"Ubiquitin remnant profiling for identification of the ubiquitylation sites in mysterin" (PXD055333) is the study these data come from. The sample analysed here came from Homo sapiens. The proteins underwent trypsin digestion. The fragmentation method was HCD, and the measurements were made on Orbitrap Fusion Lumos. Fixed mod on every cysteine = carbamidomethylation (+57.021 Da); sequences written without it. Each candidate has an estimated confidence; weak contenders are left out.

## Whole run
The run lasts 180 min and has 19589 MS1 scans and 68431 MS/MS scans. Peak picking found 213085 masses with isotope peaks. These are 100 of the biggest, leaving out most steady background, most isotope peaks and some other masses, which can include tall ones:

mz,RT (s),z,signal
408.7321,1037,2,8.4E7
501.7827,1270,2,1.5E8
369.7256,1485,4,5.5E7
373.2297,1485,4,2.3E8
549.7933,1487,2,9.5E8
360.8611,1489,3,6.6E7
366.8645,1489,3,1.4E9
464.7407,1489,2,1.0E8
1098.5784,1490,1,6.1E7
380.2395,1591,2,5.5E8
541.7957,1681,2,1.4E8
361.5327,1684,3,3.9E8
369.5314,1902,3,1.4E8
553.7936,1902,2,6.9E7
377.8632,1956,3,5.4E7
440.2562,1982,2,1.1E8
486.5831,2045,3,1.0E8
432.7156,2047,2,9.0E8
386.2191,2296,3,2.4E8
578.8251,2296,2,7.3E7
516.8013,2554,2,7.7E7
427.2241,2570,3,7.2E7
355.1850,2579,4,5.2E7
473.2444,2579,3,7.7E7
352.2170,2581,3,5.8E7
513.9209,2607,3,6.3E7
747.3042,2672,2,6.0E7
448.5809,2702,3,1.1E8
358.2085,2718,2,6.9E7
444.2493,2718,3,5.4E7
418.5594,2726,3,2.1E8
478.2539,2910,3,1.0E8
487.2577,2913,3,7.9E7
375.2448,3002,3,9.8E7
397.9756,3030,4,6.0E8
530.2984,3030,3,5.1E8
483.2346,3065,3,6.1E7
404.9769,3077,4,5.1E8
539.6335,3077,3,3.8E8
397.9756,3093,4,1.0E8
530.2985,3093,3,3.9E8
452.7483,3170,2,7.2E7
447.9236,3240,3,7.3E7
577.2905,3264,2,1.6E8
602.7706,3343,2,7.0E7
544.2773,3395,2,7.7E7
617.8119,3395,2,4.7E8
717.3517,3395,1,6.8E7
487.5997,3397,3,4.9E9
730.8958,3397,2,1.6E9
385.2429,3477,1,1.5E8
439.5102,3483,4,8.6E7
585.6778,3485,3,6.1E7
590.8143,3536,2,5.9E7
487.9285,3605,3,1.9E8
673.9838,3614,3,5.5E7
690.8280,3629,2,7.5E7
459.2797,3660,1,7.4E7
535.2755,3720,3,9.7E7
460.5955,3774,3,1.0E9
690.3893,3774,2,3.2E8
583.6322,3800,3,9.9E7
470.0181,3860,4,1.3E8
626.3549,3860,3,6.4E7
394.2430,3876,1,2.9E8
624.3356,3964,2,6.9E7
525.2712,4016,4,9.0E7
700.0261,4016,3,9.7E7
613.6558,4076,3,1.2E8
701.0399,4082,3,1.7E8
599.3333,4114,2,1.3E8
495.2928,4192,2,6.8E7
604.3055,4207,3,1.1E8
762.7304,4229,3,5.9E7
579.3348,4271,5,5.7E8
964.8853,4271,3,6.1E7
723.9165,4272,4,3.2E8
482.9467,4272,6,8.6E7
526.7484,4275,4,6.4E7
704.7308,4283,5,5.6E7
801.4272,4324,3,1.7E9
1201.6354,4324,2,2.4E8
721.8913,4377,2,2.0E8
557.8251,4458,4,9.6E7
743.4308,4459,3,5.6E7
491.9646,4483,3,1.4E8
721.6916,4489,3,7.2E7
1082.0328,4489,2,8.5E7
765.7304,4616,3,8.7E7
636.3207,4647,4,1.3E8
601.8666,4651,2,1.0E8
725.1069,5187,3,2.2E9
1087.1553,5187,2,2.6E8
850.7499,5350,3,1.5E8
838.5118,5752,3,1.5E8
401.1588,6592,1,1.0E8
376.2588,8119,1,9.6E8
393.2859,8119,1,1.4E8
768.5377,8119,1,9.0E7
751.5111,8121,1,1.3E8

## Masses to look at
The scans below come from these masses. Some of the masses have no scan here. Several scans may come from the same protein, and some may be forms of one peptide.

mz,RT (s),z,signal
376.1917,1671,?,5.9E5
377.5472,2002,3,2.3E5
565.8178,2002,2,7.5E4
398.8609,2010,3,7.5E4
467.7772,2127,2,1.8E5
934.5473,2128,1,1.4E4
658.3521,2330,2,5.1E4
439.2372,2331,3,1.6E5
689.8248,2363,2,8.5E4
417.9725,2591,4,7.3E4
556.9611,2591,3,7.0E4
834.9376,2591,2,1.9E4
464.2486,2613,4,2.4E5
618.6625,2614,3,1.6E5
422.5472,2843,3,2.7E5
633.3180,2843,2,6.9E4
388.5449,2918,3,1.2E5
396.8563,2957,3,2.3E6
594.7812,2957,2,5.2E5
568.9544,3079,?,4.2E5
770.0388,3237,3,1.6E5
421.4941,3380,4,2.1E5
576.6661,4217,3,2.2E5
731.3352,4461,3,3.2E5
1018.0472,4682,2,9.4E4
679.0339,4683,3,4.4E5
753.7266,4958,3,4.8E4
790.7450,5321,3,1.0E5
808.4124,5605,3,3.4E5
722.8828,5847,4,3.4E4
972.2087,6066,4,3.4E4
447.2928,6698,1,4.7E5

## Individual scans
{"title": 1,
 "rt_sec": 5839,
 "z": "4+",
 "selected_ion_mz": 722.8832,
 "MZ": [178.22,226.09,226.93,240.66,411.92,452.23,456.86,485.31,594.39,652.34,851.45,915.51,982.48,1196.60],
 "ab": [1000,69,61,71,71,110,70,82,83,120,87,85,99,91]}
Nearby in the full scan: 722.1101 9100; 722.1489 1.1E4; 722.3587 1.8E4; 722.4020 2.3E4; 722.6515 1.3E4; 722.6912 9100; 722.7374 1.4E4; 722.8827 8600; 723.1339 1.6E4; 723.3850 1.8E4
Match: QNISPDKIPWSALK[+114.0429]TLMAQSIYGGR (very low); else QNISPDK[+114.0429]IPWSALKTLMAQSIYGGR (very low)
From: Cytoplasmic dynein 1 heavy chain 1 (DYNC1H1, Q14204), if the peptide is right
Ions assigned for the leading candidate: y6 652.34, y4 452.23, y9 982.48, y11 1196.60, y8 851.45, b2-NH3 226.09

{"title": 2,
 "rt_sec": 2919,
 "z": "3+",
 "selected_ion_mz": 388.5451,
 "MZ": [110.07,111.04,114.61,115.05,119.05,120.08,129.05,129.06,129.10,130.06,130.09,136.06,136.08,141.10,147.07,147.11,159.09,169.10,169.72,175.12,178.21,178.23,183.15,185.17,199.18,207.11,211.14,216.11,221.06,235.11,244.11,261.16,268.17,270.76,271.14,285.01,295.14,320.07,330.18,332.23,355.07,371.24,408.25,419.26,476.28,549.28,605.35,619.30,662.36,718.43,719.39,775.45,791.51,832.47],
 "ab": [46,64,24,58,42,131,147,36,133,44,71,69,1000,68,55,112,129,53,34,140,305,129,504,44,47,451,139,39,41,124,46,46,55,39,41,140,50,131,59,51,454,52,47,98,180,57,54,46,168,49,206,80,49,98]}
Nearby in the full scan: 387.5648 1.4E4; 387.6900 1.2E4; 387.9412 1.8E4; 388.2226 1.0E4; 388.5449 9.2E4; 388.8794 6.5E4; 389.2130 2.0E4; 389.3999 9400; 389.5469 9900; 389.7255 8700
Match: YAPLGWSK[+114.0429]K (very high)
From: Cytoplasmic dynein 1 heavy chain 1 (DYNC1H1, Q14204)
Ions assigned: imm. Y 136.08, a2 207.11, y5 719.39, y3 476.28, y4 662.36, y1-H2O 129.10, imm. W 159.09, b2 235.11, y1 147.11, y6 832.47, y1-NH3 130.09, internal PLG 268.17, y2-H2O 371.24

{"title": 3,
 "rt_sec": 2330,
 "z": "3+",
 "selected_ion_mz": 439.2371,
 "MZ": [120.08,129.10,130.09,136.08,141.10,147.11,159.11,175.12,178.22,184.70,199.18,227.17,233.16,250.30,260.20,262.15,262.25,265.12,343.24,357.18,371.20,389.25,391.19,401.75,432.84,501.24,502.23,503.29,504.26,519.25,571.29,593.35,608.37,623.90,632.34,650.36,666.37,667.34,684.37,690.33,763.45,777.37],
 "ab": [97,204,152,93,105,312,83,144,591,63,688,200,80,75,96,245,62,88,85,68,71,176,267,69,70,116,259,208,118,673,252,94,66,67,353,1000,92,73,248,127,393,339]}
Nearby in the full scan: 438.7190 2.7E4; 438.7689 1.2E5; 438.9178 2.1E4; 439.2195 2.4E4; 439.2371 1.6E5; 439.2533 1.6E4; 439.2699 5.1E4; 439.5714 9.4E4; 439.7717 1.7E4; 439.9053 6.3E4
Match: K[+114.0429]QAEILQESR (very high)
From: Tubulin-specific chaperone A (TBCA, O75347)
Ions assigned: y4 519.25, y5 632.34, y3 391.19, y4-NH3 502.23, b4 571.29, b5 684.37, y2 262.15, y1 175.12, y4-H2O 501.24, b5-H2O 666.37, b5-NH3 667.34, b2 371.20

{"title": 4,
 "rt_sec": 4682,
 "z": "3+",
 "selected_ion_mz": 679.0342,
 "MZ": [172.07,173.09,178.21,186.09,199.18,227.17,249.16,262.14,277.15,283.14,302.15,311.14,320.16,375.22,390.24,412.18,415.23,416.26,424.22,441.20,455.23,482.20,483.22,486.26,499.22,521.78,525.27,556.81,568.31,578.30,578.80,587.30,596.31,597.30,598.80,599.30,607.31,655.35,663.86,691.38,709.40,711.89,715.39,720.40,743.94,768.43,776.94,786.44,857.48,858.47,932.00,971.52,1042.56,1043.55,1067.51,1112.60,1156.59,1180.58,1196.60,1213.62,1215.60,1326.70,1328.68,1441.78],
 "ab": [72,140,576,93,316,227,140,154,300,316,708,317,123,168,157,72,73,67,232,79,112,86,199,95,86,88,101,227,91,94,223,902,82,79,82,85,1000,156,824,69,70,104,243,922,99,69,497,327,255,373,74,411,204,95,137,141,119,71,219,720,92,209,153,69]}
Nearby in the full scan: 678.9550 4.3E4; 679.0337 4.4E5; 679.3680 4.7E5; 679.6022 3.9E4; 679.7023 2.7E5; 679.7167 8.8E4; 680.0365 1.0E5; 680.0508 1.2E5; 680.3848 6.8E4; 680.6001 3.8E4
Match: ATFYLLIGNANAAKPDLDK (very high)
From: Mitochondrial import receptor subunit TOM70 (TOMM70, O94826)
Ions assigned: y12²⁺ 607.31, y14²⁺ 720.40, y5 587.30, y13²⁺ 663.86, y12 1213.62, b3-H2O 302.15, y15²⁺ 776.94, y9 971.52, y16²⁺ 858.47, y7 786.44, internal FY 311.14, internal LL-CO 199.18, internal FY-CO 283.14, internal YL 277.15, y8 857.48, y6 715.39, internal FYL 424.22, internal LL 227.17, y11²⁺ 578.80, y12-NH3 1196.60, y13 1326.70, y10 1042.56, b4 483.22, y3 375.22, internal YLL 390.24, y13-NH3²⁺ 655.35, y2 262.14, b2 173.09, internal YL-CO 249.16, b3 320.16, y11 1156.59, a4 455.23, internal TFYL 525.27, y9²⁺ 486.26, b5-H2O 578.30, internal NA 186.09, a5 568.31, y10²⁺ 521.78, y12-NH3²⁺ iso1 599.30, b5 596.31, y12-NH3²⁺ 598.80, internal PDLD 441.20, y17²⁺ 932.00, internal GN 172.07, internal TFY 412.18, b6 709.40, y7-H2O 768.43, b6-H2O 691.38

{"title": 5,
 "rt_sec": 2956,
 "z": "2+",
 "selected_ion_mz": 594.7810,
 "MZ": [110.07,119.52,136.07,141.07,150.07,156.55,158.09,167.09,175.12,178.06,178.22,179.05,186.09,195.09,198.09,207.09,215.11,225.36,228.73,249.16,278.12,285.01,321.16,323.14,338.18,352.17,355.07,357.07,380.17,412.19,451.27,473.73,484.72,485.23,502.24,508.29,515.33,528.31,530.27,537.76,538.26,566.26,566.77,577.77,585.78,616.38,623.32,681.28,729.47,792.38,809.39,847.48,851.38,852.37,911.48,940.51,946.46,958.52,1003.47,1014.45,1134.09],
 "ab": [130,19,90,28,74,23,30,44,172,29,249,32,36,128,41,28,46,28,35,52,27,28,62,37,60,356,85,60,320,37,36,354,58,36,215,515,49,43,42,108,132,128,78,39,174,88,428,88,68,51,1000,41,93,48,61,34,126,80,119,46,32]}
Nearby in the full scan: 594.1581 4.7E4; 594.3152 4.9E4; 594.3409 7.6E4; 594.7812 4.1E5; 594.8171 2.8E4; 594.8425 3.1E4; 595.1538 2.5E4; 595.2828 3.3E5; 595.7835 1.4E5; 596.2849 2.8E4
Match: GGAGHWN[+0.9840]GLYR (very high)
From: Inositol 1,4,5-trisphosphate-gated calcium channel ITPR3 (ITPR3, Q14573)
Ions assigned: y6 809.39, y4 508.29, y5 623.32, a5 352.17, y7²⁺ 473.73, b5 380.17, y8²⁺ 502.24, prec-H2O²⁺ 585.78, y1 175.12, imm. H 110.07, internal GH 195.09, y7 946.46, y8 1003.47, y9²⁺ 537.76, b9 851.38, imm. Y 136.07, b7 681.28, y2-NH3 321.16, y2 338.18, y6-NH3 792.38, b10 1014.45, internal GH-CO 167.09, y3 451.27, b3 186.09, a3 158.09

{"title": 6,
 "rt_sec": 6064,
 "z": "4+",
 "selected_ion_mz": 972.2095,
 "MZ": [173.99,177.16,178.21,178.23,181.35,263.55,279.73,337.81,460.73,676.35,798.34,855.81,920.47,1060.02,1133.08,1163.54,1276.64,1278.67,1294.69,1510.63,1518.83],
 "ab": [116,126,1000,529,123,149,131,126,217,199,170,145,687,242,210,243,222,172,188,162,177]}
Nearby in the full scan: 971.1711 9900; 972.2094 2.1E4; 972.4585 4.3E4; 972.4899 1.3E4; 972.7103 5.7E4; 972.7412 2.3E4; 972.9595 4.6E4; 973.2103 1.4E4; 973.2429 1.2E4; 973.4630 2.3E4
Match: SKDEEADNDNYEVLFNLEELK[+114.0429]LDQPFIDCIR (very low); else SK[+114.0429]DEEADNDNYEVLFNLEELKLDQPFIDCIR (very low)
From: Prolyl endopeptidase-like (PREPL, Q4J6C6), if the peptide is right
Ions assigned for the leading candidate: y7 920.47, y9 1163.54, y10 1276.64, y7²⁺ 460.73, y5 676.35

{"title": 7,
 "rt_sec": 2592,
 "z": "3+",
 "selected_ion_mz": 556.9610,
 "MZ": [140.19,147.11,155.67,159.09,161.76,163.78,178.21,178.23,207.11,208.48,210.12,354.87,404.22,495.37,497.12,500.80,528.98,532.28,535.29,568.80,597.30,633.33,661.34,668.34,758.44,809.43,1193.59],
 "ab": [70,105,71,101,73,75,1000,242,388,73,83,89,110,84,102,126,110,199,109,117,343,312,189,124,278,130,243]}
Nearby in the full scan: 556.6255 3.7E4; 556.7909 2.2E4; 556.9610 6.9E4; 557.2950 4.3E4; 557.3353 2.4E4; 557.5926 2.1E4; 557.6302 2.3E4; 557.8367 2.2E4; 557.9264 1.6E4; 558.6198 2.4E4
Match: SFLKPGEK[+114.0429]TYTQR (high)
From: Paraspeckle component 1 (PSPC1, Q8WXF1)
Ions assigned: a2 207.11, y9²⁺ 597.30, b10²⁺ 633.33, y9 1193.59, y10²⁺ 661.34, y5 668.34, y3 404.22

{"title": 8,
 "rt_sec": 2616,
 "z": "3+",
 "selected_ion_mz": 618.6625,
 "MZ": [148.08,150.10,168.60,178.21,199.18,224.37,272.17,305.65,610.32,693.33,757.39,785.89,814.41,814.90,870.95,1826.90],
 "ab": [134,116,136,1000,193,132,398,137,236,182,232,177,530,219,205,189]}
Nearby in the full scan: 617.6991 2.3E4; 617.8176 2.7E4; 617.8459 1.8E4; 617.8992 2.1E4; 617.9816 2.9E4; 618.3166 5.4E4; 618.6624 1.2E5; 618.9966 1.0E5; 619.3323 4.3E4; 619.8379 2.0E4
Match: LLK[+114.0429]EQEIEDQKNPR (high)
From: Serine palmitoyltransferase 1 (SPTLC1, O15269)
Ions assigned: y12²⁺ 814.41, y2 272.17, y6 757.39, y13²⁺ 870.95, a2 199.18, y11²⁺ 693.33

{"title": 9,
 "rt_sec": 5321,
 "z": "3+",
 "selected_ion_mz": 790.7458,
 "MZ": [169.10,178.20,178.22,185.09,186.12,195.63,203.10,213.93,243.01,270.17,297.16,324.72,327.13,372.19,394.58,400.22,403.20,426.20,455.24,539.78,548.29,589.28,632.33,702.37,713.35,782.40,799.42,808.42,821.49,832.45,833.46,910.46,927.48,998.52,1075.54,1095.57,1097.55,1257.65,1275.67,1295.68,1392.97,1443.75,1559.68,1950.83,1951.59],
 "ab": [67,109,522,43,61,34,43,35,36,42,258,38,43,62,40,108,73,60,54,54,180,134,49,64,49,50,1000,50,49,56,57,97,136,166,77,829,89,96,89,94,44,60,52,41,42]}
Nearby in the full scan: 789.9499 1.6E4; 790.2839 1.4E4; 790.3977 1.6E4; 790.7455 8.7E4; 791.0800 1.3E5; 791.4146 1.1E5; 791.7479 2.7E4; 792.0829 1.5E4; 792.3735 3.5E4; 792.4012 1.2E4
Match: ETGGVEK[+114.0429]LFSLPAQPLWNNR (high)
From: Double-strand-break repair protein rad21 homolog (RAD21, O60216)
Ions assigned: y6 799.42, y9 1095.57, internal PAQ 297.16, y9²⁺ 548.29, y8 998.52, y7 927.48, y4 589.28, y6²⁺ 400.22, b8-H2O 910.46, b11-H2O 1257.65, y11 1295.68, b11 1275.67, b9 1075.54, y3 403.20, internal PA 169.10, y5 702.37, internal EK[+114.0429] 372.19, b13 1443.75, b5-H2O 426.20, y9-NH3²⁺ 539.78, y6-NH3 782.40, b4-H2O 327.13, a2 203.10

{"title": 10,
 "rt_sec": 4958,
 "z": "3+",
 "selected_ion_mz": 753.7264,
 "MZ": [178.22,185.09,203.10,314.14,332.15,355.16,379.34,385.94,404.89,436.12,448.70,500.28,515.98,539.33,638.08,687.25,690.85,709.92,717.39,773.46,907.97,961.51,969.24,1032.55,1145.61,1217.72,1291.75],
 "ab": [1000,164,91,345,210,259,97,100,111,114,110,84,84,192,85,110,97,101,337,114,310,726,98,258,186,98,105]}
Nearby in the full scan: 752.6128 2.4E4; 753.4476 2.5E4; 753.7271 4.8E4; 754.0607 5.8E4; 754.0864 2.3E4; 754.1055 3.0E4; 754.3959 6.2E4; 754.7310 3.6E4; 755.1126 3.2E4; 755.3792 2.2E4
Match: TTELPAADPFALAPFPSK[+114.0429]SGK (high)
From: Uncharacterized protein FLJ45252 (Q6ZSR9)
Ions assigned: y8 961.51, b3-H2O 314.14, y6 717.39, y17²⁺ 907.97, internal PAAD 355.16, y9 1032.55, b3 332.15, b2-H2O 185.09, b2 203.10

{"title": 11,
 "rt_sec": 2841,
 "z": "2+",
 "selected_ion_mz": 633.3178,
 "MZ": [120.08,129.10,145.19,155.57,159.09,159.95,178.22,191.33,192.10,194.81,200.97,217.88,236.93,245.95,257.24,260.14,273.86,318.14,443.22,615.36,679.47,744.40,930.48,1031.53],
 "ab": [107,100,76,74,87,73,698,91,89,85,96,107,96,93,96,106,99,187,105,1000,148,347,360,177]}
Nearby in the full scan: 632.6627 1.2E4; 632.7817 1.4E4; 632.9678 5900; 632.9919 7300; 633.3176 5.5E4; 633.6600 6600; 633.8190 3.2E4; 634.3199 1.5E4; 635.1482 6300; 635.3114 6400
Match: FSTWEPTK[+114.0429]R (very high)
From: Ubiquitin carboxyl-terminal hydrolase 22 (USP22, Q9UPT9)
Ions assigned: y4 615.36, y6 930.48, y5 744.40, b3-H2O 318.14, y7 1031.53, imm. F 120.08, imm. W 159.09

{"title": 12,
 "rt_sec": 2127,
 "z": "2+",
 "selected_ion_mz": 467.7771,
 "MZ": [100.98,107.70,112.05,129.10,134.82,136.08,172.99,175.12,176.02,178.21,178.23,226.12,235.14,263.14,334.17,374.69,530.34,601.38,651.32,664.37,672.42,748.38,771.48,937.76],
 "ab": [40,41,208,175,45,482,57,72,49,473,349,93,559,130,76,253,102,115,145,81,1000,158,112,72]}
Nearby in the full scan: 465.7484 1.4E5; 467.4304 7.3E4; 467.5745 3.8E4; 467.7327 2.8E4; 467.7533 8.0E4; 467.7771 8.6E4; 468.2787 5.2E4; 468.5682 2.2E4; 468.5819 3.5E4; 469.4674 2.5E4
Match: YVAAK[+114.0429]IR (very high)
From: Prolyl endopeptidase-like (PREPL, Q4J6C6)
Ions assigned: y5 672.42, a2 235.14, imm. Y 136.08, b2 263.14, y4 601.38, y6 771.48, y3 530.34, b3 334.17, y1 175.12

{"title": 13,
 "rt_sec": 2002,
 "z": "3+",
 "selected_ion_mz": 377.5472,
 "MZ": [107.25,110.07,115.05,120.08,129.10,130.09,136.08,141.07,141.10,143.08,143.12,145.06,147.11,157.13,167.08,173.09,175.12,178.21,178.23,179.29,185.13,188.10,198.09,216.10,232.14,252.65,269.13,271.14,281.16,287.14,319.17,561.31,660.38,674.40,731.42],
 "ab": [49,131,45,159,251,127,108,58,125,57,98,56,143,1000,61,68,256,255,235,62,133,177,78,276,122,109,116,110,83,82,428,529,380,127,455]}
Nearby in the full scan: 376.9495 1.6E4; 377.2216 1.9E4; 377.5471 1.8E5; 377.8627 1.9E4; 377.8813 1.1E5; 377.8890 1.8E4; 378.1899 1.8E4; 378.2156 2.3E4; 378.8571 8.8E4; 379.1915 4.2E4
Match: AINTAVK[+114.0429]SGR (very high)
From: Cytoplasmic dynein 1 heavy chain 1 (DYNC1H1, Q14204)
Ions assigned: a2 157.13, y4 561.31, y6 731.42, y3 319.17, y5 660.38, internal NT 216.10, y1 175.12, internal NT-CO 188.10, b2 185.13, y2 232.14, y4²⁺ 281.16, internal NTA 287.14, internal NT-H2O 198.09, internal SG 145.06

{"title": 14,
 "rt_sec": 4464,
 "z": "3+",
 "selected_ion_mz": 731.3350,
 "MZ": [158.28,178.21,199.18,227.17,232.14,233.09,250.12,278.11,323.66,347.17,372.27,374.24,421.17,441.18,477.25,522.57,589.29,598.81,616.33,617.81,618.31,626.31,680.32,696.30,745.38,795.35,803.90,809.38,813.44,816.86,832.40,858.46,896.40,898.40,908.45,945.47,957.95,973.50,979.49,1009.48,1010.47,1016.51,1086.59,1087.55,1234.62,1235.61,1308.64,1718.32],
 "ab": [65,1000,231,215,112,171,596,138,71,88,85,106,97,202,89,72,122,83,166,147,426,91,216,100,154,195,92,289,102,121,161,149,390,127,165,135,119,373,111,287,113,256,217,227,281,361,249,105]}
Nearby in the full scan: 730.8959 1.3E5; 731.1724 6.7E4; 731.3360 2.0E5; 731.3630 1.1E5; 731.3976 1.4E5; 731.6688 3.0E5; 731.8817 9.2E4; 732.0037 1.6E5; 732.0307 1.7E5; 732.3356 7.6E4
Match: NYYEQWGK[+114.0429]LTDCVVM[+15.9949]R (very high)
From: Heterogeneous nuclear ribonucleoproteins A2/B1 (HNRNPA2B1, P22626)
Ions assigned: a2 250.12, y7 896.40, y8 1009.48, y10 1308.64, y5 680.32, b3 441.18, y6 795.35, y7-CH4SO 832.40, b2 278.11, y14²⁺ 957.95, internal YEQ 421.17

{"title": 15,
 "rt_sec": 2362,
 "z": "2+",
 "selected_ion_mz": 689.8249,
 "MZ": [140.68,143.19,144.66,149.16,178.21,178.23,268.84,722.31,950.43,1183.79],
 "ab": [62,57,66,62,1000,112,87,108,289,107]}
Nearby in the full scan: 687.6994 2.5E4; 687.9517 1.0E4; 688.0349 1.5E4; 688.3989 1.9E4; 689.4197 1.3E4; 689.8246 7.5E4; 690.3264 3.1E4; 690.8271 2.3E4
Match: WK[+114.0429]EVAQDCTK (low)
From: Mitochondrial import receptor subunit TOM70 (TOMM70, O94826), if the peptide is right
Ions assigned: y8 950.43, y6 722.31

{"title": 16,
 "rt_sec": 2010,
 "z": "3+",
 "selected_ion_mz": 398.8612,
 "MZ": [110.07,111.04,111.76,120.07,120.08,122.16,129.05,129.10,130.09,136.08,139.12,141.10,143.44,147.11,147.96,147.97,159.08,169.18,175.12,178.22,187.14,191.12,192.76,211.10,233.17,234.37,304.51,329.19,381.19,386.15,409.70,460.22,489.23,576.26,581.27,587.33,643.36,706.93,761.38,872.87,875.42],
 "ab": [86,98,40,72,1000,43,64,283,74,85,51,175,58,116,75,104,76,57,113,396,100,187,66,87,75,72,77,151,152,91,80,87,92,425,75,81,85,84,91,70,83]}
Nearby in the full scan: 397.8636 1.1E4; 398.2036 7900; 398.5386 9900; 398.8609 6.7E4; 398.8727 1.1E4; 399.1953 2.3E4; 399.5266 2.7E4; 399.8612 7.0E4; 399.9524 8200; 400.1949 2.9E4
Match: FATGK[+114.0429]SCGPR (very high)
From: Up-regulator of cell proliferation (URGCP, Q8TCY9)
Ions assigned: imm. F 120.08, y5 576.26, a2 191.12, y3 329.19, y1 175.12, y4 489.23, y7 875.42, y6²⁺ 409.70

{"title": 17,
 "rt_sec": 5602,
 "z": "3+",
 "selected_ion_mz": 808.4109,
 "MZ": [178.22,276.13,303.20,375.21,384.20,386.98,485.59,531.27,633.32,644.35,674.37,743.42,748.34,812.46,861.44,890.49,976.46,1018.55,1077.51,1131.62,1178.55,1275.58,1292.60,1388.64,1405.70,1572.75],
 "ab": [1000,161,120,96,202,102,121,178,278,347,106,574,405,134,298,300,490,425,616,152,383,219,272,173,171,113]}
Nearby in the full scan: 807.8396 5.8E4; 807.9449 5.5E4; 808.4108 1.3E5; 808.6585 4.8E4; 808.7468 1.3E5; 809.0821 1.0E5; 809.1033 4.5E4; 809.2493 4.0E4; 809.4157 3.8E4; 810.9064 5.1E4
Match: not identified

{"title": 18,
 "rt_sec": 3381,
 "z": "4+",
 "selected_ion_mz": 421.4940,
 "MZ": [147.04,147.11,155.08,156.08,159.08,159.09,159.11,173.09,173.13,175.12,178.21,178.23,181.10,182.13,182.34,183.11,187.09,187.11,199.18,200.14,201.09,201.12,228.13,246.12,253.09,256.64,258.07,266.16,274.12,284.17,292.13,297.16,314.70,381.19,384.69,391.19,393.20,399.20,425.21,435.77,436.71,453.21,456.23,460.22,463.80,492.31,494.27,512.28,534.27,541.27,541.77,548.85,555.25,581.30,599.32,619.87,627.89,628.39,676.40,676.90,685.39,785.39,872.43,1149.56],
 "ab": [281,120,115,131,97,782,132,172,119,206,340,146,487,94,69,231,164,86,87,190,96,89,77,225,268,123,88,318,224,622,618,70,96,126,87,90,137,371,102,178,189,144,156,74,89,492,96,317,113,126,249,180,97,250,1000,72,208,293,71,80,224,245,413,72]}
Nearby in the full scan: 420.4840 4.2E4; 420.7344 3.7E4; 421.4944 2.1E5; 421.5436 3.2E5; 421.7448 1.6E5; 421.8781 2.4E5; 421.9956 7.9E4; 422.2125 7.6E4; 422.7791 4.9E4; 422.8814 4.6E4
Match: AELDGTILK[+114.0429]SRPLR (very high)
From: Paraspeckle component 1 (PSPC1, Q8WXF1)
Ions assigned: y7²⁺ 492.31, y5 628.39, y11²⁺ 685.39, y10²⁺ 627.89, y1 175.12, y8²⁺ 548.85, y6²⁺ 435.77, a2 173.09, b2 201.09, y5²⁺ 314.70, y11-H2O²⁺ iso1 676.90, y11-H2O²⁺ 676.40
Probable second peptide in the scan: YQVSWSLDHK/3 at m/z 421.54, with y1 147.11, y2 284.17, b2 292.13, y3 399.20, y4 512.28, y5 599.32, y6 785.39, y7 872.43

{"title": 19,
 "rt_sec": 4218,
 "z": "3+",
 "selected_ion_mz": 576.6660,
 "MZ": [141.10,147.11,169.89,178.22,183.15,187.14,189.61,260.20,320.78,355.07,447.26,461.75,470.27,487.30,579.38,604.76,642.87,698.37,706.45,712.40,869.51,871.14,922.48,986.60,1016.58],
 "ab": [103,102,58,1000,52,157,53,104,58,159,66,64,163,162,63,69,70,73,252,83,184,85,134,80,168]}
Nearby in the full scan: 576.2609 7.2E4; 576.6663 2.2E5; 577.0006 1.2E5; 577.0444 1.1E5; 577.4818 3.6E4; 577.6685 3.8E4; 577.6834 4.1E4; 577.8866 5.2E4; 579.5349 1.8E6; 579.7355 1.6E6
Match: KQAAAK[+114.0429]FYSFLVLK (high)
From: Double-strand-break repair protein rad21 homolog (RAD21, O60216) (or a close relative)
Ions assigned: y6 706.45, y7 869.51, y8 1016.58, b5 470.27, y2 260.20, y1 147.11, internal SFLV 447.26

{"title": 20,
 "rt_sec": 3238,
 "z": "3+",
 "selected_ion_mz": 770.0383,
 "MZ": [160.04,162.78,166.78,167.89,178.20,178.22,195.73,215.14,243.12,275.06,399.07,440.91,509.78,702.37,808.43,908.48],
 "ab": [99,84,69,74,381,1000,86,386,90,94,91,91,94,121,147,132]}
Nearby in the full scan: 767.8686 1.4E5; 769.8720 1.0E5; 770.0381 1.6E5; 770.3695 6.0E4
Match: no confident match

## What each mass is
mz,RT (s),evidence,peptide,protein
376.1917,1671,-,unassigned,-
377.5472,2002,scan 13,AINTAVK[+114.0429]SGR,DYNC1H1
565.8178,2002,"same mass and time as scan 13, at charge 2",AINTAVK[+114.0429]SGR,DYNC1H1
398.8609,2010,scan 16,FATGK[+114.0429]SCGPR,URGCP
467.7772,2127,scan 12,YVAAK[+114.0429]IR,PREPL
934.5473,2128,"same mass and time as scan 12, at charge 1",YVAAK[+114.0429]IR,PREPL
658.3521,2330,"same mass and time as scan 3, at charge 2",K[+114.0429]QAEILQESR,TBCA
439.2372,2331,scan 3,K[+114.0429]QAEILQESR,TBCA
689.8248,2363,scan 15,WK[+114.0429]EVAQDCTK (uncertain),"TOMM70, if the peptide is right"
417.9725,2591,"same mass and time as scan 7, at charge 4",SFLKPGEK[+114.0429]TYTQR,PSPC1
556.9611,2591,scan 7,SFLKPGEK[+114.0429]TYTQR,PSPC1
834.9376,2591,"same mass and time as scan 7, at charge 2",SFLKPGEK[+114.0429]TYTQR,PSPC1
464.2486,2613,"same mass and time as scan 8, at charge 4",LLK[+114.0429]EQEIEDQKNPR,SPTLC1
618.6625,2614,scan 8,LLK[+114.0429]EQEIEDQKNPR,SPTLC1
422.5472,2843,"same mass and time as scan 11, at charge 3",FSTWEPTK[+114.0429]R,USP22
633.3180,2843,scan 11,FSTWEPTK[+114.0429]R,USP22
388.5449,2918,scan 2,YAPLGWSK[+114.0429]K,DYNC1H1
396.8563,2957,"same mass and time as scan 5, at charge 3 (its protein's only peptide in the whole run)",GGAGHWN[+0.9840]GLYR,ITPR3 (rests on one peptide)
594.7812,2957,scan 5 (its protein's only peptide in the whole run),GGAGHWN[+0.9840]GLYR,ITPR3 (rests on one peptide)
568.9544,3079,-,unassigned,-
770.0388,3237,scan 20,unassigned,-
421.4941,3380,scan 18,AELDGTILK[+114.0429]SRPLR,PSPC1
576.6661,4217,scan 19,KQAAAK[+114.0429]FYSFLVLK,RAD21 (or a close relative)
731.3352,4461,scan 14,NYYEQWGK[+114.0429]LTDCVVM[+15.9949]R,HNRNPA2B1
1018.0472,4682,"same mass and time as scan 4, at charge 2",ATFYLLIGNANAAKPDLDK,TOMM70
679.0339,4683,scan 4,ATFYLLIGNANAAKPDLDK,TOMM70
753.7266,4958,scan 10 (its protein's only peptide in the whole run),TTELPAADPFALAPFPSK[+114.0429]SGK,Uncharacterized protein FLJ45252 (Q6ZSR9) (rests on one peptide)
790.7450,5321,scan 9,ETGGVEK[+114.0429]LFSLPAQPLWNNR,RAD21
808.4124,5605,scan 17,unassigned,-
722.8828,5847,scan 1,QNISPDKIPWSALK[+114.0429]TLMAQSIYGGR (only a guess),"DYNC1H1, if the peptide is right"
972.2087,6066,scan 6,SKDEEADNDNYEVLFNLEELK[+114.0429]LDQPFIDCIR (only a guess),"PREPL, if the peptide is right"
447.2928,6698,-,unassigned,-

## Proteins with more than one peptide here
- Scans 2 and 13: 2 peptides of Cytoplasmic dynein 1 heavy chain 1 (DYNC1H1, Q14204). These scans cover residues 4083-4092 and 4196-4204 of its 4646 residues. Scan 1 may belong here too.
- Scans 7 and 18: 2 peptides of Paraspeckle component 1 (PSPC1, Q8WXF1). These scans cover residues 69-81 and 135-148 of its 523 residues.
- Scans 9 and 19: 2 peptides of Double-strand-break repair protein rad21 homolog (RAD21, O60216). These scans cover residues 365-384 and 591-604 of its 631 residues. 1 of the peptides could also come from a close relative.